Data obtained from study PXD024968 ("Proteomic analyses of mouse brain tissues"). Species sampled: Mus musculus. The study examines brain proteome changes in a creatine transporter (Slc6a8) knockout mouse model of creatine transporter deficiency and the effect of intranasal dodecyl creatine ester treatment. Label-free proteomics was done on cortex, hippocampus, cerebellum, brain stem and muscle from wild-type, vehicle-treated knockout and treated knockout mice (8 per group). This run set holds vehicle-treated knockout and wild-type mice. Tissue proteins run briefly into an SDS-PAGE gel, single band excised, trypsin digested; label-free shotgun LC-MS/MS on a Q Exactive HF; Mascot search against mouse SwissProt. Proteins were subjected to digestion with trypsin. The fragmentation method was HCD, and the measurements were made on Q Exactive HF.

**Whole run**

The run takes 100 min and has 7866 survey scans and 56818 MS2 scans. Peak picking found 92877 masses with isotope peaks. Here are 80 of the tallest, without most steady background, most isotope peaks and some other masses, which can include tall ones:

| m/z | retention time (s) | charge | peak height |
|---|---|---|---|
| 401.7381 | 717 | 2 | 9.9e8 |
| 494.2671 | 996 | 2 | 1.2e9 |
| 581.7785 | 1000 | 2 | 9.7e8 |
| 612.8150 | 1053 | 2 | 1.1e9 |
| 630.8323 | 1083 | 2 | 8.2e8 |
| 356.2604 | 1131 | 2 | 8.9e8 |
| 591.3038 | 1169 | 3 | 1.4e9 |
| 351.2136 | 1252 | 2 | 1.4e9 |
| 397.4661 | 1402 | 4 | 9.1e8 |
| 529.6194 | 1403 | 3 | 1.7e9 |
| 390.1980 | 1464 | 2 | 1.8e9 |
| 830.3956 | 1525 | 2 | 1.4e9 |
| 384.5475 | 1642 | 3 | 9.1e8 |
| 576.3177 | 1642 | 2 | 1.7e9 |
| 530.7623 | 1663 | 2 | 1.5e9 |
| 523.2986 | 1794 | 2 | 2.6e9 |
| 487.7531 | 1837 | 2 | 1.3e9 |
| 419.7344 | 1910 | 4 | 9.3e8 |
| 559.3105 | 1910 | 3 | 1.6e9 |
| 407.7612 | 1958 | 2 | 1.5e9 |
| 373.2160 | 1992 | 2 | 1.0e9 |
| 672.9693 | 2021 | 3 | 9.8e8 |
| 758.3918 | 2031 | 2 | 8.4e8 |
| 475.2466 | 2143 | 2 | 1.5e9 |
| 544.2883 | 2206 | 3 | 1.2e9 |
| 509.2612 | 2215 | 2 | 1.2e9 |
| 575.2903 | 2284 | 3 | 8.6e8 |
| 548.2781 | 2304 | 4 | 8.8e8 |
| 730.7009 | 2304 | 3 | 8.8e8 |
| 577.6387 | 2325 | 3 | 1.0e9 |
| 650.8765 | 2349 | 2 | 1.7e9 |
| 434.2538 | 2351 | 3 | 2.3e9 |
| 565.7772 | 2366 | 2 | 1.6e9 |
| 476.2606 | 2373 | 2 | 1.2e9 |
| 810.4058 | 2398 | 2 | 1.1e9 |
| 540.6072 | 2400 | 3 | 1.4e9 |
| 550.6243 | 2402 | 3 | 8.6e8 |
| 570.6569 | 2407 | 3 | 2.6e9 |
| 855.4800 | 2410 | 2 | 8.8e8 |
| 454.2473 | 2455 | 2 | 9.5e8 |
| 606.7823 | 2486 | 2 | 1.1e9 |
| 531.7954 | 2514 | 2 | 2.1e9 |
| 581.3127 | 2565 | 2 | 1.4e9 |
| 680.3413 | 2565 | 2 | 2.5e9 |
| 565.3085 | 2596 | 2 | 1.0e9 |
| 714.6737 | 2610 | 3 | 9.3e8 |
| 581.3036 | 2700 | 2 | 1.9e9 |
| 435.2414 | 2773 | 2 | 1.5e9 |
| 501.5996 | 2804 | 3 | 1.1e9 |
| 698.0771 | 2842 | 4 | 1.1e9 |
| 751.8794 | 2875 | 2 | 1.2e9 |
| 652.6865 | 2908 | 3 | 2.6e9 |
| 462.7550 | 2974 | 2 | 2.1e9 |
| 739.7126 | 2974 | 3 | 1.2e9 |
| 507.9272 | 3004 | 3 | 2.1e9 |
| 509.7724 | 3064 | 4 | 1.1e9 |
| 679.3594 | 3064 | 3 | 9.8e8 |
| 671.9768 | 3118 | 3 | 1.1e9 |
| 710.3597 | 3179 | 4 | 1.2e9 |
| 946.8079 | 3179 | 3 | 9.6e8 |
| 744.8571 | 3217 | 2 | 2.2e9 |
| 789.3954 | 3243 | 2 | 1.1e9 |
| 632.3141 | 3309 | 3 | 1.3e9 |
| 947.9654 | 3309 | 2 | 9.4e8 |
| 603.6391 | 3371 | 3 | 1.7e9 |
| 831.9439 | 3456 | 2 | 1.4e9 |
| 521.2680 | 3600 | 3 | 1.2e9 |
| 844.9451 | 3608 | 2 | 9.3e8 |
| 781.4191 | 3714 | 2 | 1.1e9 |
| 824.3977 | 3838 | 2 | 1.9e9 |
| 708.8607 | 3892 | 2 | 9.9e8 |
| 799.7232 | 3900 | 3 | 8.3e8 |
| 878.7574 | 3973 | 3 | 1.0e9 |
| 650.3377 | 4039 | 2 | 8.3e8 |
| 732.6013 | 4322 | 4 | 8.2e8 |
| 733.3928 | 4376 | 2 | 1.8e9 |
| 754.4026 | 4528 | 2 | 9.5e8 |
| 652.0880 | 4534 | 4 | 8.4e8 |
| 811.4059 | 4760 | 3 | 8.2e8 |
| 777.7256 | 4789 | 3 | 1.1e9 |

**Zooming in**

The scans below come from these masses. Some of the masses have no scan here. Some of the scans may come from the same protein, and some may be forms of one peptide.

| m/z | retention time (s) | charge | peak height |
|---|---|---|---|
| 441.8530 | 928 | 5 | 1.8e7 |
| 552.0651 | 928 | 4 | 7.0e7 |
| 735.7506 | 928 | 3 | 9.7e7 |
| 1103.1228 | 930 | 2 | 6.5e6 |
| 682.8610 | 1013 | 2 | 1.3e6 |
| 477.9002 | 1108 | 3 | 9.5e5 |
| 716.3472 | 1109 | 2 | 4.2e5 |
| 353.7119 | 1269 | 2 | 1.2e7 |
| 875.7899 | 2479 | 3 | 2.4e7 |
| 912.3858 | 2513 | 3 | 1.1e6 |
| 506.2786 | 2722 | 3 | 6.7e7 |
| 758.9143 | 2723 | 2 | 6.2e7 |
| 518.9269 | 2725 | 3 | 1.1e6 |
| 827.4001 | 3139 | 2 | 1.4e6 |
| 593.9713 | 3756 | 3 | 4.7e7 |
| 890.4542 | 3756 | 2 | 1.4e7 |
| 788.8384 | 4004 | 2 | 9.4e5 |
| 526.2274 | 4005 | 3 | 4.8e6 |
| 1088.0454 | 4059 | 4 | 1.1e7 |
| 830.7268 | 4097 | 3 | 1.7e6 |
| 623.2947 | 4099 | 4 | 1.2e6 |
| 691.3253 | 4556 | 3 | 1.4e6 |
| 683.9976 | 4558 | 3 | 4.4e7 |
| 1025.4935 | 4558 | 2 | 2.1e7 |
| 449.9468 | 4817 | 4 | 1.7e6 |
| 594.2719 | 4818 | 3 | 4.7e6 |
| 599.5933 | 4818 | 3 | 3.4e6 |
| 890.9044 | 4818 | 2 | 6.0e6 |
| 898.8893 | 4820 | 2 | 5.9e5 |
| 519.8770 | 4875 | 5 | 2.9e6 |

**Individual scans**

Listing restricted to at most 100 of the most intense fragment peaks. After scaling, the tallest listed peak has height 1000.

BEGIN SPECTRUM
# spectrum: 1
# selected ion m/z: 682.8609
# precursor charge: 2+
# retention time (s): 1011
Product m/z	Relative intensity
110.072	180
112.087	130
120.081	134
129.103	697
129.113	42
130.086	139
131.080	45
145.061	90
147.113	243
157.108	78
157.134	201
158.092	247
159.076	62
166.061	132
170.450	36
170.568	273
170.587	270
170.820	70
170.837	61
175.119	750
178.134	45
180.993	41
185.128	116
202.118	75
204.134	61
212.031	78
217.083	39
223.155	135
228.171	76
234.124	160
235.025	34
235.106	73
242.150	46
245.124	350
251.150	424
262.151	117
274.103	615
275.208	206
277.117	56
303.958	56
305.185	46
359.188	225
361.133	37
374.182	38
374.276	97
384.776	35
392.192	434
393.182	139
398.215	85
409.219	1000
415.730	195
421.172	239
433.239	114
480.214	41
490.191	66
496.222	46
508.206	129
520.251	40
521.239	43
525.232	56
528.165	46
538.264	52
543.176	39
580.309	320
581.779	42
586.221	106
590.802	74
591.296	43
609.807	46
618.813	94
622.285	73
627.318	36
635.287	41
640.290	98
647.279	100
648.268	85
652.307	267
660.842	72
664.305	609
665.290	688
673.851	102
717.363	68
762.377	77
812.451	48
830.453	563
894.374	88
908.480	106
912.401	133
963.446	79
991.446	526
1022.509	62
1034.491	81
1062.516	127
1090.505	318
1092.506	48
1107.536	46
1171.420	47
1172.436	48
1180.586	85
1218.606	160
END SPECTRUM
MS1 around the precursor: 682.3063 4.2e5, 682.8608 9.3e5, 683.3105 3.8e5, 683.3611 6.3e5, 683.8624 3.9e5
Suggested sequence: ALGTNPTNAEVKK and a sodium ion in place of a proton (+21.982 Da), position not fixed by the fragments
Probability correct: 90%
From: Myosin light chain 1/3, skeletal muscle isoform (Myl1, P05977)
Assigned peaks: y1-H2O at 129.10 | b10 at 991.45 | b11 at 1090.51 | y1 at 147.11 | y2 at 275.21 | a2 at 157.13 | b12 at 1218.61 | y1-NH3 at 130.09 | a11 at 1062.52 | b2 at 185.13 | y8 at 908.48 | parent-H2O++ at 673.85 | y3 at 374.28 | y11 at 1180.59 | a10 at 963.45 | y11++ at 590.80 | b3 at 242.15 | b12++ at 609.81

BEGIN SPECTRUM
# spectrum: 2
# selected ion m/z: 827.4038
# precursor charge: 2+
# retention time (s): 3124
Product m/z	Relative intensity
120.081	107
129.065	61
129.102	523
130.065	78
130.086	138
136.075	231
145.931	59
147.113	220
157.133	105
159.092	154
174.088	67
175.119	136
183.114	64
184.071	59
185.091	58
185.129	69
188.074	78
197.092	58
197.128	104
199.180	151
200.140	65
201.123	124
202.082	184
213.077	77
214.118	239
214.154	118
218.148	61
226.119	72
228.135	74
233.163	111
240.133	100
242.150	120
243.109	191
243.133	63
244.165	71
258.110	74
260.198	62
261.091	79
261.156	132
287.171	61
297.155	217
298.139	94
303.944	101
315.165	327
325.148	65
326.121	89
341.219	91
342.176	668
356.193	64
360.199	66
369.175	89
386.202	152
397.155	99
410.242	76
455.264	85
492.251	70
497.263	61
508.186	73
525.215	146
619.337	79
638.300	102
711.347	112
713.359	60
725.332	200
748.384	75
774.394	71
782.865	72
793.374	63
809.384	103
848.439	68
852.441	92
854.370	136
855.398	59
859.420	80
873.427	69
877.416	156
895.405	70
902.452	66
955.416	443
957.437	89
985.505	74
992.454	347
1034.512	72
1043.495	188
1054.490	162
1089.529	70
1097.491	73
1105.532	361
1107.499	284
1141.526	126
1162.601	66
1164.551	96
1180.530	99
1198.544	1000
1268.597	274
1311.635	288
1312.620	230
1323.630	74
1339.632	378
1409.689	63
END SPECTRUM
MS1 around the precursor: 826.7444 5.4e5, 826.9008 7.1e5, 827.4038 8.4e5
Suggested sequence: NSIAYLDEETGSLNK
Probability correct: 99%
From: Collagen alpha-2(I) chain (Col1a2, Q01149)
Assigned peaks: y1-H2O at 129.10 | y12 at 1339.63 | y10 at 1105.53 | y9 at 992.45 | b3 at 315.17 | y11 at 1268.60 | immonium Y at 136.08 | y1 at 147.11 | b3-H2O at 297.16 | b2 at 202.08 | y8 at 877.42 | b4 at 386.20 | y1-NH3 at 130.09 | y2 at 261.16 | b3-NH3 at 298.14 | b4-NH3 at 369.18 | y8-H2O at 859.42 | y6 at 619.34 | y7 at 748.38 | a2 at 174.09 | a3 at 287.17 | b2-H2O at 184.07

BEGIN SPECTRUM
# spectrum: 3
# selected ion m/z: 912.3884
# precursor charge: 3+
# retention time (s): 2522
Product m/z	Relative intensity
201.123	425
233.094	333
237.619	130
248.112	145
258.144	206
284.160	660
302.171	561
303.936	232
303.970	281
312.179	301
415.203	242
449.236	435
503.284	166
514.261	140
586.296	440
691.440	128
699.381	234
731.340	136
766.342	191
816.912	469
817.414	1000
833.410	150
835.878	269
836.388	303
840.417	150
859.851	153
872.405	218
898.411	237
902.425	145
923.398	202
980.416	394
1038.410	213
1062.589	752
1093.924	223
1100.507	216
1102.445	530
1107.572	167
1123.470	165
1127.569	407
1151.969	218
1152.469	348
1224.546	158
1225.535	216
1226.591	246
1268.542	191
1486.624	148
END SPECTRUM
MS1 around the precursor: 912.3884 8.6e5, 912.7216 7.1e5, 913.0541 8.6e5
Suggested sequence: SLTMVEDNEDDDEDGEELLHHHR
Probability correct: 99%
From: Prelamin-A/C (Lmna, P48678)
Assigned peaks: b3-H2O at 284.16 | b3 at 302.17 | y18++ at 1102.45 | y4 at 586.30 | y3 at 449.24 | b2 at 201.12 | y9 at 1127.57 | y16++ at 980.42 | y19++ isotope at 1152.47 | int(TM) at 233.09 | y2 at 312.18 | b4-H2O at 415.20 | y5 at 699.38 | y18-NH3++ at 1093.92 | y19++ at 1151.97 | y15++ at 923.40 | b5-H2O at 514.26

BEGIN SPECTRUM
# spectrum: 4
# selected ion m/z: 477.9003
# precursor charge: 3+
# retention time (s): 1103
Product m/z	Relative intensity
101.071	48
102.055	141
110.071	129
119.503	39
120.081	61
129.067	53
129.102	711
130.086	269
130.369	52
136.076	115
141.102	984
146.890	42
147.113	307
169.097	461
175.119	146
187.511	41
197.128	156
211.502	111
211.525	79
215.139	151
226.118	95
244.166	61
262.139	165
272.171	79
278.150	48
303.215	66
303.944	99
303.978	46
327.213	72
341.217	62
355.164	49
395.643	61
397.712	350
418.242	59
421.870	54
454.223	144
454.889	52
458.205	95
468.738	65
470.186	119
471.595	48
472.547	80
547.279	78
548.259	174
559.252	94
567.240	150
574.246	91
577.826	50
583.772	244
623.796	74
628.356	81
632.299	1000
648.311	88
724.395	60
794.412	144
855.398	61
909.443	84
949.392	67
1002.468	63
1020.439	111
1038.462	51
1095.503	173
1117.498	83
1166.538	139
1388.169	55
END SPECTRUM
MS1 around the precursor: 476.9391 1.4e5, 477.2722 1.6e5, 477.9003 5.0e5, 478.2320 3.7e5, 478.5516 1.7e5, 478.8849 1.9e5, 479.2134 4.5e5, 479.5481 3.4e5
Suggested sequence: APPAGEDTRQFDK
Probability correct: 99%
From: Tripartite motif-containing protein 72 (Trim72, Q1XH17)
Assigned peaks: y11++ at 632.30 | a2 at 141.10 | y1-H2O at 129.10 | b2 at 169.10 | y6++ at 397.71 | y1 at 147.11 | y1-NH3 at 130.09 | y10++ at 583.77 | y9++ at 548.26 | y9 at 1095.50 | y2 at 262.14 | int(PPAGED) at 567.24 | y6 at 794.41 | y12+++ at 454.22 | immonium E at 102.06 | y10 at 1166.54 | int(PAGED) at 470.19 | int(PAG) at 226.12 | y7 at 909.44 | y11-NH3++ at 623.80 | immonium F at 120.08 | y11+++ at 421.87 | int(AG) at 129.07 | immonium Q at 101.07

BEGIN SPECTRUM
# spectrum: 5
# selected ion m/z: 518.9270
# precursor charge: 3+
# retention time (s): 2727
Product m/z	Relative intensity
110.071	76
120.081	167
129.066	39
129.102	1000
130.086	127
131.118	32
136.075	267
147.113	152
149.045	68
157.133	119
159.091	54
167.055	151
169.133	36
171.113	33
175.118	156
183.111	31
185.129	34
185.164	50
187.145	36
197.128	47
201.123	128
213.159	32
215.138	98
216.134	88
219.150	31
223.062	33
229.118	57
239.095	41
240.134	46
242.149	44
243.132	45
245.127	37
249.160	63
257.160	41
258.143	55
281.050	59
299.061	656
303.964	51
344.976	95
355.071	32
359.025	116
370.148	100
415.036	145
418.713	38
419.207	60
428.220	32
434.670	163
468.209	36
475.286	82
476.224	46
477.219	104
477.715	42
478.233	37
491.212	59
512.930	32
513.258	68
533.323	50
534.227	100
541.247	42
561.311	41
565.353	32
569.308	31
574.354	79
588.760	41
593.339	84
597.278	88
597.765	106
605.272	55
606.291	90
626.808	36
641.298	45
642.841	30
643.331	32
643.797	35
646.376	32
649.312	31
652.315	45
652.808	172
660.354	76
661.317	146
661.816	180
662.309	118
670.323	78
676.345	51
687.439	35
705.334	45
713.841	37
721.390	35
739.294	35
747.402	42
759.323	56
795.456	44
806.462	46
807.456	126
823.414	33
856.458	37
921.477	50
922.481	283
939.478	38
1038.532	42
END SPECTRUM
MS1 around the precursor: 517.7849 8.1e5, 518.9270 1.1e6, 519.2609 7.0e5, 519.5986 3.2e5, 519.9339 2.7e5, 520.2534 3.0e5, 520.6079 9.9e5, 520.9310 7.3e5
Suggested sequence: SKQLEDELVSLQK plus a calcium ion in place of two protons (+37.947 Da), site not determined
Probability correct: 90%
From: Tropomyosin alpha-1 chain (Tpm1, P58771)
Assigned peaks: y1-H2O at 129.10 | y11-NH3++ at 661.82 | b7++ at 434.67 | y1 at 147.11 | y11-H2O++ at 661.32 | y1-NH3 at 130.09 | b6++ at 370.15 | y10++ at 606.29 | b2 at 216.13 | y4 at 475.29 | y5 at 574.35 | y11++ at 670.32 | b8++ at 491.21 | y2-NH3 at 258.14 | y2-H2O at 257.16 | b6 at 739.29 | y6 at 687.44

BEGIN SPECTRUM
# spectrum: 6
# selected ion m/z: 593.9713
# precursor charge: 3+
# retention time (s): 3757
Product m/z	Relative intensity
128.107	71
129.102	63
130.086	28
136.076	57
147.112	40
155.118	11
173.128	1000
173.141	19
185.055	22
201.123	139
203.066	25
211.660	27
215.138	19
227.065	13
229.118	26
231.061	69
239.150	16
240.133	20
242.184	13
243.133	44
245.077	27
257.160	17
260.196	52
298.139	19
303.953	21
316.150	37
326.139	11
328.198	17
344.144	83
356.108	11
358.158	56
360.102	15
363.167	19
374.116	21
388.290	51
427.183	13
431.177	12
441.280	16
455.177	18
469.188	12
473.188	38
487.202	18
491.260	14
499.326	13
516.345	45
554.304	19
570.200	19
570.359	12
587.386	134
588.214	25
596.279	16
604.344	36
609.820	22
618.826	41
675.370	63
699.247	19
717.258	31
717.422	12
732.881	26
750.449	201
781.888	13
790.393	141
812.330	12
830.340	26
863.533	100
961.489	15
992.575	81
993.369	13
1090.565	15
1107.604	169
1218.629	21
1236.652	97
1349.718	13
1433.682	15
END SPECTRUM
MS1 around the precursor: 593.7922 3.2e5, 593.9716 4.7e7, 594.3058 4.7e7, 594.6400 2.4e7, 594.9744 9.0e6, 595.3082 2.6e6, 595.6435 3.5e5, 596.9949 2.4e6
Suggested sequence: SIDDLEDELYAQKLK
Probability correct: 99%
From: Tropomyosin alpha-1 chain (Tpm1, P58771)
Assigned peaks: a2 at 173.13 | y6 at 750.45 | y9 at 1107.60 | y13++ at 790.39 | b2 at 201.12 | y5 at 587.39 | y7 at 863.53 | y10 at 1236.65 | int(IDD) at 344.14 | y8 at 992.58 | int(DD) at 231.06 | y11++ at 675.37 | y1-H2O at 129.10 | immonium Y at 136.08 | int(DLE) at 358.16 | y2 at 260.20 | y3 at 388.29 | y4 at 516.35 | int(LE) at 243.13 | y10++ at 618.83 | y1 at 147.11 | int(DDLE) at 473.19 | b3 at 316.15 | y1-NH3 at 130.09 | int(ED) at 245.08 | int(ID) at 229.12 | y12++ at 732.88 | int(DD-CO) at 203.07 | y10-H2O++ at 609.82 | y10-H2O at 1218.63 | int(EDE) at 374.12 | int(LE-CO) at 215.14 | int(YAQ) at 363.17 | b3-H2O at 298.14 | y9++ at 554.30 | int(LEDE) at 487.20 | int(AQK) at 328.20 | int(QK) at 257.16 | int(AQKL) at 441.28 | int(YAQK) at 491.26 | y4-NH3 at 499.33 | y2-H2O at 242.18 | int(ED-H2O) at 227.07 | y13-NH3++ at 781.89 | y11 at 1349.72 | b4 at 431.18 | y5-NH3 at 570.36 | int(EDE-H2O) at 356.11

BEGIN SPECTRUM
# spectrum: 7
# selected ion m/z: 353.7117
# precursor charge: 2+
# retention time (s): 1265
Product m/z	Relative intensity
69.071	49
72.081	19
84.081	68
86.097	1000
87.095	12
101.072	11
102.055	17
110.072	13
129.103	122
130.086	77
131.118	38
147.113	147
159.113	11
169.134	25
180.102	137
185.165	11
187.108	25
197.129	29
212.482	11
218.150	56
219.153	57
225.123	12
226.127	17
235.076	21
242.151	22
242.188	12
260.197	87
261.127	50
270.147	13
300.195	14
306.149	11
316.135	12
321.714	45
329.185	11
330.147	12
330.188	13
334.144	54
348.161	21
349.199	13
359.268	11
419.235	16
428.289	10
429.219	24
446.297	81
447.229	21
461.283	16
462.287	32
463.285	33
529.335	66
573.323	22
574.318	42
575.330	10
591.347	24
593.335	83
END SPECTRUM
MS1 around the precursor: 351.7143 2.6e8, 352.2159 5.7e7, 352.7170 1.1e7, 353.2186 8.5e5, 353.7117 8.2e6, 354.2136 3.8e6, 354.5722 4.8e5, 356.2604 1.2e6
Suggested sequence: no confident match

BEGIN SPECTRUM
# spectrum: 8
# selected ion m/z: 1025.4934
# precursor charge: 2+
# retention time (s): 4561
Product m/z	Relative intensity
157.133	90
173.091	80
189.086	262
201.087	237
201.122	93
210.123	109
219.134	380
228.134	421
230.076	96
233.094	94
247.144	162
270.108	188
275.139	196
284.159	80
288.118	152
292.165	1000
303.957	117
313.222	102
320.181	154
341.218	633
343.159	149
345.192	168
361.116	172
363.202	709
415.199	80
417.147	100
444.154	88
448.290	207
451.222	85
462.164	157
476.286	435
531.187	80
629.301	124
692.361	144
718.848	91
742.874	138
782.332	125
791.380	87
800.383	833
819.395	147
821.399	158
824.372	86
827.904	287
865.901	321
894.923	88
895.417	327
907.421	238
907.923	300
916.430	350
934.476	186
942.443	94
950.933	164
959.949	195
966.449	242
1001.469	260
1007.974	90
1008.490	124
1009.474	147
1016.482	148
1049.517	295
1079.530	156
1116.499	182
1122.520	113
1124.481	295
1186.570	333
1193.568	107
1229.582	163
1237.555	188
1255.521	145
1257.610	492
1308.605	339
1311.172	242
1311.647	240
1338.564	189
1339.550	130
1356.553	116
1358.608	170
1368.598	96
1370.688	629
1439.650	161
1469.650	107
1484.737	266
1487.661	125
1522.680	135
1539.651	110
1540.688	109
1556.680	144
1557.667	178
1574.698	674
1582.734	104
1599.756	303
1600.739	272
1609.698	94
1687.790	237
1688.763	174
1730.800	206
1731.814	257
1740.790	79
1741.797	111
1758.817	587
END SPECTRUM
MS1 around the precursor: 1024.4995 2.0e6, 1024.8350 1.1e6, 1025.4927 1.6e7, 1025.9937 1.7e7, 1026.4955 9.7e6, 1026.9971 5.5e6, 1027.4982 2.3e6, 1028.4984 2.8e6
Suggested sequence: YKAISEELDHALNDMTSI
Probability correct: 99%
From: Tropomyosin alpha-1 chain (Tpm1, P58771)
Assigned peaks: b2 at 292.17 | b14++ at 800.38 | b3 at 363.20 | y14 at 1574.70 | b12 at 1370.69 | y16 at 1758.82 | b11 at 1257.61 | b4 at 476.29 | int(LN) at 228.13 | y2 at 219.13 | b16++ at 916.43 | b10 at 1186.57 | b15++ at 865.90 | b14 at 1599.76 | b16-NH3++ at 907.92 | b9 at 1049.52 | b13 at 1484.74 | int(TS) at 189.09 | y9 at 1001.47 | b15 isotope at 1731.81 | b16-H2O++ at 907.42 | y15 at 1687.79 | a4 at 448.29 | b15 at 1730.80 | b2-NH3 at 275.14 | b17++ at 959.95 | b8 at 934.48 | y10 at 1116.50 | y14-NH3 at 1557.67 | int(NDM) at 361.12 | b3-H2O at 345.19 | b17-H2O++ at 950.93 | y11 at 1229.58 | b7 at 821.40 | int(NDMT) at 462.16 | y3 at 320.18 | int(LND) at 343.16 | parent-H2O++ at 1016.48 | b6 at 692.36 | y14-H2O at 1556.68 | b13++ at 742.87 | y13 at 1487.66 | b11++ at 629.30 | y16-NH3 at 1741.80 | y13-H2O at 1469.65 | b14-NH3 at 1582.73 | int(KAI) at 313.22 | int(ND) at 230.08 | int(MT) at 233.09 | y2-H2O at 201.12 | b14-H2O++ at 791.38 | y4 at 451.22 | y16-H2O at 1740.79

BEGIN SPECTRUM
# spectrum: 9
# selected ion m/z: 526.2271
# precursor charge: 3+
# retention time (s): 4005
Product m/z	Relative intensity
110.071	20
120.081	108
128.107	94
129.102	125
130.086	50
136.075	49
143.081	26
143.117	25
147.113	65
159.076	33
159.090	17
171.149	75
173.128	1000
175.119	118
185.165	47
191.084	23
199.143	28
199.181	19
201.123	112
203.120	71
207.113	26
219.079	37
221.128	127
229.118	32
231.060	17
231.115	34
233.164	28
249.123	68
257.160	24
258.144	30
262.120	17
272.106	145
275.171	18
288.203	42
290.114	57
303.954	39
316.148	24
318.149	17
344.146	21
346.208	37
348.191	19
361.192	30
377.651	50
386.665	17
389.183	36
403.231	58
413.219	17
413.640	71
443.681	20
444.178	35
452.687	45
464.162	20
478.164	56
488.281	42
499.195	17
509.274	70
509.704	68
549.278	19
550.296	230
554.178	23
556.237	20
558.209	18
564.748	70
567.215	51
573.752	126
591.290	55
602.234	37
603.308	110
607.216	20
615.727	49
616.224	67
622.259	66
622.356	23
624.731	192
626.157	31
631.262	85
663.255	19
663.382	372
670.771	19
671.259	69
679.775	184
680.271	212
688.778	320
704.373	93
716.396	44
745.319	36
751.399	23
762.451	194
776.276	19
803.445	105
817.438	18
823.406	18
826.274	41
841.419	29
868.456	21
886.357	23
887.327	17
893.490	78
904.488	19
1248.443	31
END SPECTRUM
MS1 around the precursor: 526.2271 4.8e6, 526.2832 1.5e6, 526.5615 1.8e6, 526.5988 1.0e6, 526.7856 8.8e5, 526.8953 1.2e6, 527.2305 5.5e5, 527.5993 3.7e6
Compared with scan 6, this peptide measures about 203.23 Da lighter. The peaks in common include scan 6's b2, b3 and y1. Moved by the same mass, divided by the ion's charge: that scan's y11++ to 573.75 (y9++ here), y12++ to 631.26 (y10++ here), y13++ to 688.78 (y11++ here).
Suggested sequence: SIDDLEDELYAQK with a calcium ion in place of two protons (+37.947 Da) (unlocalised)
Probability correct: 90%
From: Tropomyosin alpha-1 chain (Tpm1, P58771)
Assigned peaks: a2 at 173.13 | y11++ at 688.78 | y11-NH3++ at 680.27 | y11-H2O++ at 679.78 | y9++ at 573.75 | y1-H2O at 129.10 | b2 at 201.12 | y10++ at 631.26 | y9-H2O++ at 564.75 | y4 at 509.27 | y10-H2O++ at 622.26 | y1 at 147.11 | y1-NH3 at 130.09 | immonium Y at 136.08 | b7 at 826.27 | y3 at 346.21 | y12++ at 745.32 | y2-NH3 at 258.14 | y2-H2O at 257.16 | b3 at 316.15 | y6 at 751.40 | y5 at 622.36 | int(IDD) at 344.15 | int(LYA) at 348.19 | y2 at 275.17

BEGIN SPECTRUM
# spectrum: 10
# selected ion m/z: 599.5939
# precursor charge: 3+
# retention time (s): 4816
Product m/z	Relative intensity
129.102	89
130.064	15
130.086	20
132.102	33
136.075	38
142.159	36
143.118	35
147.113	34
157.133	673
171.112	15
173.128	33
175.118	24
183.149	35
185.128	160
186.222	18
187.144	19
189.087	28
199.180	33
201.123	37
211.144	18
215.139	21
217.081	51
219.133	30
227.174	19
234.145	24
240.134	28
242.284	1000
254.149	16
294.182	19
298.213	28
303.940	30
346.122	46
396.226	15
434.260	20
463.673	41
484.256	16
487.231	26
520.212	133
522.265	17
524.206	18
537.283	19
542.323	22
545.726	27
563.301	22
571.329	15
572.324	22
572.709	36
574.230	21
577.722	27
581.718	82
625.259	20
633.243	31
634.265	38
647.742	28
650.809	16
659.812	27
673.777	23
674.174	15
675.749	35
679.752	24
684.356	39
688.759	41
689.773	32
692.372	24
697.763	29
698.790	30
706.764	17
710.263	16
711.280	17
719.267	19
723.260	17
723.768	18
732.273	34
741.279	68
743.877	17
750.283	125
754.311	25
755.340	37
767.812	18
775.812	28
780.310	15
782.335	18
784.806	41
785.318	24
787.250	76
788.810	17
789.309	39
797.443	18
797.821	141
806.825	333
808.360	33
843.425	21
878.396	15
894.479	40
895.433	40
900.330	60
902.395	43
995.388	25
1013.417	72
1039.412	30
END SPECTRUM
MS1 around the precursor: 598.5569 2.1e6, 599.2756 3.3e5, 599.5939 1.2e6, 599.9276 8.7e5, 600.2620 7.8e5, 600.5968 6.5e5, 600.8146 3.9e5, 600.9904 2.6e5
Suggested sequence: AISEELDHALNDMTSI, carrying a calcium ion in place of two protons (+37.947 Da) at an undetermined site
Probability correct: 90%
From: Tropomyosin alpha-1 chain (Tpm1, P58771)
Assigned peaks: a2 at 157.13 | y14++ at 806.83 | b2 at 185.13 | y14-H2O++ at 797.82 | y9++ at 520.21 | int(SEE) at 346.12 | y11++ at 634.27 | y2-H2O at 201.12 | y1 at 132.10 | y12-H2O++ at 689.77 | y9 at 1039.41 | y2 at 219.13 | y12++ at 698.79 | y10++ at 577.72 | y13-H2O++ at 754.31 | b12++ at 673.78 | y11-H2O++ at 625.26 | b3-H2O at 254.15

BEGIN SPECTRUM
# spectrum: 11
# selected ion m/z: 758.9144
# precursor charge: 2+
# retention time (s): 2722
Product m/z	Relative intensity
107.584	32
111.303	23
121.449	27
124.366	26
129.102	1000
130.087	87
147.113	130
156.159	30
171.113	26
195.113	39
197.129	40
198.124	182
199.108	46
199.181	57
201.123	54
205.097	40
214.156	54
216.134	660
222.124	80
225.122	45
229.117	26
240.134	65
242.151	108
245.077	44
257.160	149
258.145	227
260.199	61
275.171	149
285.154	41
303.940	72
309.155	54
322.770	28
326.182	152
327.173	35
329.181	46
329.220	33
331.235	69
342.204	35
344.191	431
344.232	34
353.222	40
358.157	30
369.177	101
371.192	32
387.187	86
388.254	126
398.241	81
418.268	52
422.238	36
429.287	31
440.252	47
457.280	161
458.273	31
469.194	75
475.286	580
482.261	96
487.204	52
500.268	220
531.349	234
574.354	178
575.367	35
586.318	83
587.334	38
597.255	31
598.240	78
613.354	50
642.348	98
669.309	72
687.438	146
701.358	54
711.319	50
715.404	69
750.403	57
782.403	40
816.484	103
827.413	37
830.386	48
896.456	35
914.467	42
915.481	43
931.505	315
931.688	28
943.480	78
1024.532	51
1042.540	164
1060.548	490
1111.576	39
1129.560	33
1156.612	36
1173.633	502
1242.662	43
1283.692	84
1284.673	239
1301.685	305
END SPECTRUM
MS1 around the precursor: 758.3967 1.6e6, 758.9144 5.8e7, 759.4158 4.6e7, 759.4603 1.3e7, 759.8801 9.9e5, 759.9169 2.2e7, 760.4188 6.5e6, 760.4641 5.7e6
Compared with scan 5, the neutral mass is about 37.94 Da lighter. Recurring here: that scan's b2, y1, y4, y5 and y6.
Suggested sequence: SKQLEDELVSLQK
Probability correct: 99%
From: Tropomyosin alpha-1 chain (Tpm1, P58771)
Assigned peaks: y1-H2O at 129.10 | b2 at 216.13 | y4 at 475.29 | y10 at 1173.63 | y9 at 1060.55 | b3 at 344.19 | y8 at 931.51 | y11 at 1301.69 | y11-NH3 at 1284.67 | y2-NH3 at 258.15 | b2-H2O at 198.12 | y5 at 574.35 | b9 at 1042.54 | b4 at 457.28 | b3-H2O at 326.18 | y2 at 275.17 | y2-H2O at 257.16 | y6 at 687.44 | y1 at 147.11 | y3 at 388.25 | int(QL) at 242.15 | y7 at 816.48 | y11-H2O++ at 642.35 | y1-NH3 at 130.09 | y11-H2O at 1283.69 | b5 at 586.32 | b8 at 943.48 | y12++ at 715.40 | parent-NH3++ at 750.40 | int(QL-CO) at 214.16 | int(SL) at 201.12 | int(LEDE) at 487.20 | b9-H2O at 1024.53 | b7 at 830.39 | b4-NH3 at 440.25 | int(SLQ) at 329.18 | b2-NH3 at 199.11 | int(ED) at 245.08 | a8 at 915.48 | b11 at 1242.66 | y10-NH3 at 1156.61 | int(ELV) at 342.20 | b10 at 1129.56 | int(QLE) at 371.19 | int(LED) at 358.16

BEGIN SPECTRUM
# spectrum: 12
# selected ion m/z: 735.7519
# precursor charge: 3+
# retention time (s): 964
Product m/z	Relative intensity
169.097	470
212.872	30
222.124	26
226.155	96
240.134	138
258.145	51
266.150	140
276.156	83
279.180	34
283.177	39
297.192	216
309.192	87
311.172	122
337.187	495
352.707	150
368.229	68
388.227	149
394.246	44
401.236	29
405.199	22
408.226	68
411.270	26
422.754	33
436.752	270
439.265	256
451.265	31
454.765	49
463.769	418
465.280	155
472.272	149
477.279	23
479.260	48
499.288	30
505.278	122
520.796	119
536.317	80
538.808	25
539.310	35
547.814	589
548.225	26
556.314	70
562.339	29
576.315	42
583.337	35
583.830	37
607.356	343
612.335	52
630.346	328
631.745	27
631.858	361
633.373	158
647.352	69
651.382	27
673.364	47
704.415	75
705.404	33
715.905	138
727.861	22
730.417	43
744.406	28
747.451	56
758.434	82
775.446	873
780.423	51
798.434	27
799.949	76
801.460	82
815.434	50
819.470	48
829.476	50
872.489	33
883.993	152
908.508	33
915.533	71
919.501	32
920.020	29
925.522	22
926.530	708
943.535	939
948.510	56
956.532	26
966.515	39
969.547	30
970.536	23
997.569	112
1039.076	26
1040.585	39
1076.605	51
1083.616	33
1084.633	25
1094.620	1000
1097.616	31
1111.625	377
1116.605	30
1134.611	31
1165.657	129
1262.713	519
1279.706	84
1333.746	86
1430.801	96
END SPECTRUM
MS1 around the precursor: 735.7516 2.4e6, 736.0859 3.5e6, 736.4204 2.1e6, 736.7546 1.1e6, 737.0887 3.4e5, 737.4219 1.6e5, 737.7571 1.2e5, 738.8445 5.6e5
Suggested sequence: KPAAAPAPAPAPAPAPAKPKEEK
Probability correct: 99%
From: Myosin light chain 1/3, skeletal muscle isoform (Myl1, P05977)
Assigned peaks: y10 at 1094.62 | b11 at 943.54 | b9 at 775.45 | y8 at 926.53 | y10++ at 547.81 | y12 at 1262.71 | int(APAP) at 337.19 | int(PA) at 169.10 | y8++ at 463.77 | b13 at 1111.63 | y12++ at 631.86 | b7 at 607.36 | y5 at 630.35 | b10++ at 436.75 | b5 at 439.27 | b3 at 297.19 | int(PAPAK) at 465.28 | y18++ at 883.99 | b8++ at 352.71 | b11++ at 472.27 | b9++ at 388.23 | int(PAP) at 266.15 | int(PAA) at 240.13 | y14++ at 715.91 | y11 at 1165.66 | int(PAPAPA) at 505.28 | int(PAAA) at 311.17 | b12++ at 520.80 | y9 at 997.57 | b2 at 226.16 | y14 at 1430.80 | y13 at 1333.75 | b15 at 1279.71 | y2 at 276.16 | y6 at 758.43 | b6 at 536.32 | y16++ at 799.95 | b8 at 704.42 | b13++ at 556.31 | b4 at 368.23 | int(PAAAP) at 408.23 | a9 at 747.45 | y5-H2O at 612.34 | y10-H2O at 1076.61 | y2-H2O at 258.15 | y7 at 829.48 | y8-H2O++ at 454.77 | int(PAAAPA) at 479.26 | int(PAKP) at 394.25 | b12 at 1040.59 | y11++ at 583.34 | b3-H2O at 279.18 | y9++ at 499.29 | int(PAPAKP) at 562.34 | int(PAKPKE) at 651.38 | y22++ at 1039.08 | a5 at 411.27 | y10-H2O++ at 538.81 | y3 at 405.20 | b11-H2O at 925.52

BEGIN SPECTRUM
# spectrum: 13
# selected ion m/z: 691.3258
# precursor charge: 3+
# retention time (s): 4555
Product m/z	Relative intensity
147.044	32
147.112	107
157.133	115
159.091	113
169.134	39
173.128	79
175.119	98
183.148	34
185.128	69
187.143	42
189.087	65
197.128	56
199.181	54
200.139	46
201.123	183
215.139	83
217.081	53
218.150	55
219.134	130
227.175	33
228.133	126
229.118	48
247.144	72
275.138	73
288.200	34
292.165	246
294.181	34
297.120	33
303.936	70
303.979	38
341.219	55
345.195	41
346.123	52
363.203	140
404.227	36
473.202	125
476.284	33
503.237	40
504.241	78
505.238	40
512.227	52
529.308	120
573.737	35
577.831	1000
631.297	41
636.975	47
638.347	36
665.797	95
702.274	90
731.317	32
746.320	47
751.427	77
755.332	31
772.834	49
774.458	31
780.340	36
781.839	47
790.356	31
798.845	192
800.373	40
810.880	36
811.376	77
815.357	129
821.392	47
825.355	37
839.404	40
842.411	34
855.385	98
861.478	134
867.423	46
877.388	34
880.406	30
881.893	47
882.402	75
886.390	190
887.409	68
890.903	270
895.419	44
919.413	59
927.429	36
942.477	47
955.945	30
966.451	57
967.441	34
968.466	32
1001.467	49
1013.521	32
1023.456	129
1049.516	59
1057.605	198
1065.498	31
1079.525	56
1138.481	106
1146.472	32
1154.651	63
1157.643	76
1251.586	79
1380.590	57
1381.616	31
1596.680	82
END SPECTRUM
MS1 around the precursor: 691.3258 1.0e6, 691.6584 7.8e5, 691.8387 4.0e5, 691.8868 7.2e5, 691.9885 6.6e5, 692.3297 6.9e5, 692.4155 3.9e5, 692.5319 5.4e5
Relative to scan 8, this peptide measures about 21.98 Da heavier. Recurring here: scan 8's b2, b3, b4, b9 and y2. Shifted by that mass, divided by the ion's charge: scan 8's b14++ to 811.38, b16++ to 927.43, y9 to 1023.46, y10 to 1138.48, y14 to 1596.68.
Suggested sequence: YKAISEELDHALNDMTSI plus a sodium ion in place of a proton (+21.982 Da), site not determined
Probability correct: 90%
From: Tropomyosin alpha-1 chain (Tpm1, P58771)
Assigned peaks: y16++ at 890.90 | b2 at 292.17 | y14++ at 798.85 | y8 at 886.39 | y2-H2O at 201.12 | b3 at 363.20 | y2 at 219.13 | y7 at 815.36 | y9 at 1023.46 | y10 at 1138.48 | y15++ at 855.39 | y6 at 702.27 | y14 at 1596.68 | b14++ at 811.38 | y16-NH3++ at 882.40 | b2-NH3 at 275.14 | b9 at 1049.52 | y12 at 1380.59 | y9++ at 512.23 | int(SEE) at 346.12 | y16-H2O++ at 881.89 | y13-H2O++ at 746.32 | b3-H2O at 345.20 | b16++ at 927.43 | b4 at 476.28 | y13++ at 755.33

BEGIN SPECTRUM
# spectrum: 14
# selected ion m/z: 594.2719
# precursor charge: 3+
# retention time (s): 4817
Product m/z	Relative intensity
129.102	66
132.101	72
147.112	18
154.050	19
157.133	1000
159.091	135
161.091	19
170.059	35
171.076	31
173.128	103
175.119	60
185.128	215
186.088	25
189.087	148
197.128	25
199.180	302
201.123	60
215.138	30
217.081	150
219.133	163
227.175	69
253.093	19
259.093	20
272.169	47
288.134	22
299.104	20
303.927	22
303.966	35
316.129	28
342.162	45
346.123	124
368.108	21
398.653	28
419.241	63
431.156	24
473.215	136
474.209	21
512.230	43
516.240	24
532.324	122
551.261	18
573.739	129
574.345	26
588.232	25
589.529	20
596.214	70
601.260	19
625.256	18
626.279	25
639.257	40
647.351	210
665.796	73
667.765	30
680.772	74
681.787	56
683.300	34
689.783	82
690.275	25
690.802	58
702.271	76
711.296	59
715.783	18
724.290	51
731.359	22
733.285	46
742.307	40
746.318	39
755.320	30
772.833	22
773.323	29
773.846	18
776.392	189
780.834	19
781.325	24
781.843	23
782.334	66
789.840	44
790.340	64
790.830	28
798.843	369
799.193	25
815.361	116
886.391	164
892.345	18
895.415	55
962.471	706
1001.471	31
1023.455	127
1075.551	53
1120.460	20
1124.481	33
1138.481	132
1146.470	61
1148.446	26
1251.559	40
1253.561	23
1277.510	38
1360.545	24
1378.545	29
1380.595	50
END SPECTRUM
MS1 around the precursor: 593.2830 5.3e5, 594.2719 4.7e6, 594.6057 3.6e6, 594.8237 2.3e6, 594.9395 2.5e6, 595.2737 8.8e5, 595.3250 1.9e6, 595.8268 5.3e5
Against scan 13, the neutral mass is about 291.16 Da lighter. Shared peaks include that scan's y7, y8, y9, y9++, y10, y12, y13++ and y14++. Moved by the same mass, divided by the ion's charge: that scan's b4 to 185.13 (b2 here), b14++ to 665.80 (b12++ here), b16++ to 781.84 (b14++ here).
Suggested sequence: AISEELDHALNDMTSI and a sodium ion in place of a proton (+21.982 Da), position not fixed by the fragments
Probability correct: 90%
From: Tropomyosin alpha-1 chain (Tpm1, P58771)
Assigned peaks: a2 at 157.13 | y14++ at 798.84 | b2 at 185.13 | y8 at 886.39 | y2 at 219.13 | int(SE) at 217.08 | int(TS) at 189.09 | y10 at 1138.48 | y9 at 1023.46 | int(SEE) at 346.12 | y7 at 815.36 | y6 at 702.27 | b12++ at 665.80 | y1 at 132.10 | y14-NH3++ at 790.34 | y2-H2O at 201.12 | y12++ at 690.80 | b8 at 895.42 | y12 at 1380.60 | y14-H2O++ at 789.84 | y9++ at 512.23 | y11 at 1251.56 | y13-H2O++ at 746.32 | int(TS-H2O) at 171.08 | y13++ at 755.32 | b14-NH3++ at 773.32 | y11++ at 626.28 | y5 at 588.23 | b14++ at 781.84 | b14-H2O++ at 772.83 | int(EE) at 259.09 | y10-H2O at 1120.46 | int(DH) at 253.09 | int(TS-CO) at 161.09

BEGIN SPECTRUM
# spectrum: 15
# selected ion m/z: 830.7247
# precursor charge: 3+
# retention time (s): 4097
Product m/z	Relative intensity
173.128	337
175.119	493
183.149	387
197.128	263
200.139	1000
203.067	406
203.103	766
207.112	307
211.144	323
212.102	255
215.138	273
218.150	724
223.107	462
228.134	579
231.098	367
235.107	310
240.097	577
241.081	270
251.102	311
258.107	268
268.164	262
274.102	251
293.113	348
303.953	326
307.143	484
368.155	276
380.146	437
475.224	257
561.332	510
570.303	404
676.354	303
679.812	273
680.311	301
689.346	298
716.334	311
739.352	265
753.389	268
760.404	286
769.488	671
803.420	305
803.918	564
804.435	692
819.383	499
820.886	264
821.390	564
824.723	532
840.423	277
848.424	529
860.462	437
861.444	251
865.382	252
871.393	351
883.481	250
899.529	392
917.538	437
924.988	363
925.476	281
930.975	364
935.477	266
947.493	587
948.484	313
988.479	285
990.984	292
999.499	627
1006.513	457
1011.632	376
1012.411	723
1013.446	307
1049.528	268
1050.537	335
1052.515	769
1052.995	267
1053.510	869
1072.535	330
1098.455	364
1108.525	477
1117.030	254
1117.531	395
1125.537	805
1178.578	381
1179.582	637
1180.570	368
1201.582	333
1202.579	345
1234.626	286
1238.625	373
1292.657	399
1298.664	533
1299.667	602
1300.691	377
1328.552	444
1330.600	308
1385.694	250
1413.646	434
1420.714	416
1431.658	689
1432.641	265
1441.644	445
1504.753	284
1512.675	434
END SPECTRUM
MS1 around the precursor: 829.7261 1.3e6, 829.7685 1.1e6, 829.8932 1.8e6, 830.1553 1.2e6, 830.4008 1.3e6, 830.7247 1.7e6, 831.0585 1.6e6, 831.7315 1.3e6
Suggested sequence: EQQEDFKEAFLLFDRTGEC(cam)K
Probability correct: 99%
From: Myosin light chain 1/3, skeletal muscle isoform (Myl1, P05977)
Assigned peaks: y9 at 1125.54 | b16++ at 999.50 | b2-H2O at 240.10 | parent-H2O+++ at 824.72 | y14-H2O++ at 848.42 | y2 at 307.14 | y9-NH3 at 1108.53 | y18++ isotope at 1117.53 | y10 at 1238.63 | y15++ at 930.98 | b16-NH3++ at 990.98 | y16++ at 988.48 | b3-H2O at 368.16 | b2-NH3 at 241.08 | b2 at 258.11 | y17++ at 1053.00 | y18++ at 1117.03 | y7 at 865.38 | y11 at 1385.69

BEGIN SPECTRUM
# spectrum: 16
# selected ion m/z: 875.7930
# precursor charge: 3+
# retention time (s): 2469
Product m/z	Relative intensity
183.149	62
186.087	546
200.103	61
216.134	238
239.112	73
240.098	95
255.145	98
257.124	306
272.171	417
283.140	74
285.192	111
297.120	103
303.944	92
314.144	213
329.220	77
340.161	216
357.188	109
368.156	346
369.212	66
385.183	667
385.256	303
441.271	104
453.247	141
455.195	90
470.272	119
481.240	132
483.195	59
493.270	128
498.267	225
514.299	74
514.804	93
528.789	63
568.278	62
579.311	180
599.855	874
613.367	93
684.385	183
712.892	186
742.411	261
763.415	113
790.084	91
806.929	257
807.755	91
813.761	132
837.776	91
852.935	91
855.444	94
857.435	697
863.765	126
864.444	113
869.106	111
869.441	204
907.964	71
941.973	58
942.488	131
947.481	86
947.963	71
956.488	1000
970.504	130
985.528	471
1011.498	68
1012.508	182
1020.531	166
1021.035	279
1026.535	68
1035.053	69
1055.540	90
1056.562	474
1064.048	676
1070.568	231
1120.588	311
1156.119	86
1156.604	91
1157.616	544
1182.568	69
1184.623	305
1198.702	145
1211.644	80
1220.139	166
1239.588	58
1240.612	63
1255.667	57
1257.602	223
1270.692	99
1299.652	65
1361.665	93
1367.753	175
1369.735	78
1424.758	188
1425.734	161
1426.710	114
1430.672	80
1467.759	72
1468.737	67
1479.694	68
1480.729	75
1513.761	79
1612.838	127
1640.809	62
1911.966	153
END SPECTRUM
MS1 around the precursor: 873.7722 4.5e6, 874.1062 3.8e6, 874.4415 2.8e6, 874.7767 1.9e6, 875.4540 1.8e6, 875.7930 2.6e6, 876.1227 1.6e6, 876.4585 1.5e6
Suggested sequence: NAAGAISKPSDSTGPITAKDEVELPR isolated at M+1
Probability correct: 90%
From: Titin (Ttn, A2ASS6)
Assigned peaks: y18++ at 956.49 | y7 at 857.44 | y20++ at 1064.05 | b5 at 385.18 | b2 at 186.09 | y10 at 1157.62 | y9 at 1056.56 | y8 at 985.53 | y2 at 272.17 | b5-NH3 at 368.16 | y21++ at 1120.59 | b3 at 257.12 | y23++ at 1184.62 | y3 at 385.26 | y19++ isotope at 1021.04 | y6 at 742.41 | y15++ at 806.93 | int(SK) at 216.13 | b6 at 498.27 | b14 at 1257.60 | b4 at 314.14 | parent-H2O+++ at 869.44 | y13 at 1424.76 | y13++ at 712.89 | y12++ at 684.39 | b11 at 1012.51 | y10++ at 579.31 | y12 at 1367.75 | y19++ at 1020.53 | y24++ at 1220.14 | y18 at 1911.97 | b6-NH3 at 481.24 | y24+++ at 813.76 | y8++ at 493.27 | y15 at 1612.84 | a6 at 470.27 | y16++ at 864.44 | y14++ at 763.42 | a5 at 357.19 | b4-NH3 at 297.12 | y11 at 1270.69 | y2-NH3 at 255.15 | b3-NH3 at 240.10 | y16-H2O++ at 855.44 | y5 at 613.37 | y23+++ at 790.08 | y20-NH3++ at 1055.54 | y18-H2O++ at 947.48 | y22++ at 1156.12 | int(ISK) at 329.22 | y4 at 514.30 | b3-H2O at 239.11 | b16 at 1467.76 | y17++ at 907.96 | y18-NH3++ at 947.96 | b13-H2O at 1182.57 | int(TGPI) at 369.21 | y9++ at 528.79 | b7-NH3 at 568.28 | int(AAG) at 200.10 | b20++ at 941.97 | b14-H2O at 1239.59 | y25++ at 1255.67

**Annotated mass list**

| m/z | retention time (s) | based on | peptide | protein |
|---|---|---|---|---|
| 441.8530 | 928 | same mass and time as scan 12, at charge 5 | KPAAAPAPAPAPAPAPAKPKEEK | Myl1 |
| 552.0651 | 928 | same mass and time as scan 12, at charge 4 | KPAAAPAPAPAPAPAPAKPKEEK | Myl1 |
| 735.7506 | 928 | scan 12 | KPAAAPAPAPAPAPAPAKPKEEK | Myl1 |
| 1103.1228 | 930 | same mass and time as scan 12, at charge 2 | KPAAAPAPAPAPAPAPAKPKEEK | Myl1 |
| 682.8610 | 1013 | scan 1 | ALGTNPTNAEVKK and a sodium ion in place of a proton (+21.982 Da), position not fixed by the fragments | Myl1 |
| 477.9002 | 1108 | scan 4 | APPAGEDTRQFDK | Trim72 |
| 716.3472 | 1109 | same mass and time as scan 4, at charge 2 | APPAGEDTRQFDK | Trim72 |
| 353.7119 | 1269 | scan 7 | unlabelled | - |
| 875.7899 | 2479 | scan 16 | NAAGAISKPSDSTGPITAKDEVELPR isolated at M+1 | Ttn |
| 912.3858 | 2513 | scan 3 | SLTMVEDNEDDDEDGEELLHHHR | Lmna |
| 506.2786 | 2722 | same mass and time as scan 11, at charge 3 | SKQLEDELVSLQK | Tpm1 |
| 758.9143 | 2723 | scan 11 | SKQLEDELVSLQK | Tpm1 |
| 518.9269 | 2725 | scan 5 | SKQLEDELVSLQK and a calcium ion in place of two protons (+37.947 Da), position not fixed by the fragments | Tpm1 |
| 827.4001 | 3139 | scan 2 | NSIAYLDEETGSLNK | Col1a2 |
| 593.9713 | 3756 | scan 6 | SIDDLEDELYAQKLK | Tpm1 |
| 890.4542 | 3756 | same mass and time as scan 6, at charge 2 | SIDDLEDELYAQKLK | Tpm1 |
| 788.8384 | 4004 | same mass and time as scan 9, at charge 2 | SIDDLEDELYAQK plus a calcium ion in place of two protons (+37.947 Da), site not determined | Tpm1 |
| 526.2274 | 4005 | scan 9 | SIDDLEDELYAQK, carrying a calcium ion in place of two protons (+37.947 Da) at an undetermined site | Tpm1 |
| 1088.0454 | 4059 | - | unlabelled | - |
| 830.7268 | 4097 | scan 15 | EQQEDFKEAFLLFDRTGEC(cam)K | Myl1 |
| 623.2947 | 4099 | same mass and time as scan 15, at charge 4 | EQQEDFKEAFLLFDRTGEC(cam)K | Myl1 |
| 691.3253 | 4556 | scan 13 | YKAISEELDHALNDMTSI with a sodium ion in place of a proton (+21.982 Da); the site is not settled | Tpm1 |
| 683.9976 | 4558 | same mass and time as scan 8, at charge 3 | YKAISEELDHALNDMTSI | Tpm1 |
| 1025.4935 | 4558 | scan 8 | YKAISEELDHALNDMTSI | Tpm1 |
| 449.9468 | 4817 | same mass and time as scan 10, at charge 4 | AISEELDHALNDMTSI and a calcium ion in place of two protons (+37.947 Da), position not fixed by the fragments | Tpm1 |
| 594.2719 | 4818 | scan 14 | AISEELDHALNDMTSI with a sodium ion in place of a proton (+21.982 Da); the site is not settled | Tpm1 |
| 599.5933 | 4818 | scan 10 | AISEELDHALNDMTSI with a calcium ion in place of two protons (+37.947 Da); the site is not settled | Tpm1 |
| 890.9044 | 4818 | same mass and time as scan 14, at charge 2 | AISEELDHALNDMTSI with a sodium ion in place of a proton (+21.982 Da); the site is not settled | Tpm1 |
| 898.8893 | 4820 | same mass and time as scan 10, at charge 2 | AISEELDHALNDMTSI plus a calcium ion in place of two protons (+37.947 Da), site not determined | Tpm1 |
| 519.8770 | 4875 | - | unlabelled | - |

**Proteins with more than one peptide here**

- Scans 1, 12 and 15: 3 peptides of Myosin light chain 1/3, skeletal muscle isoform (Myl1, P05977). These scans cover residues 9-31, 44-63 and 75-87 of its 188 residues.
- Scans 5, 6, 8, 9, 10, 11, 13 and 14: 5 peptides of Tropomyosin alpha-1 chain (Tpm1, P58771). These scans cover residues 36-48 and 252-284 of its 284 residues.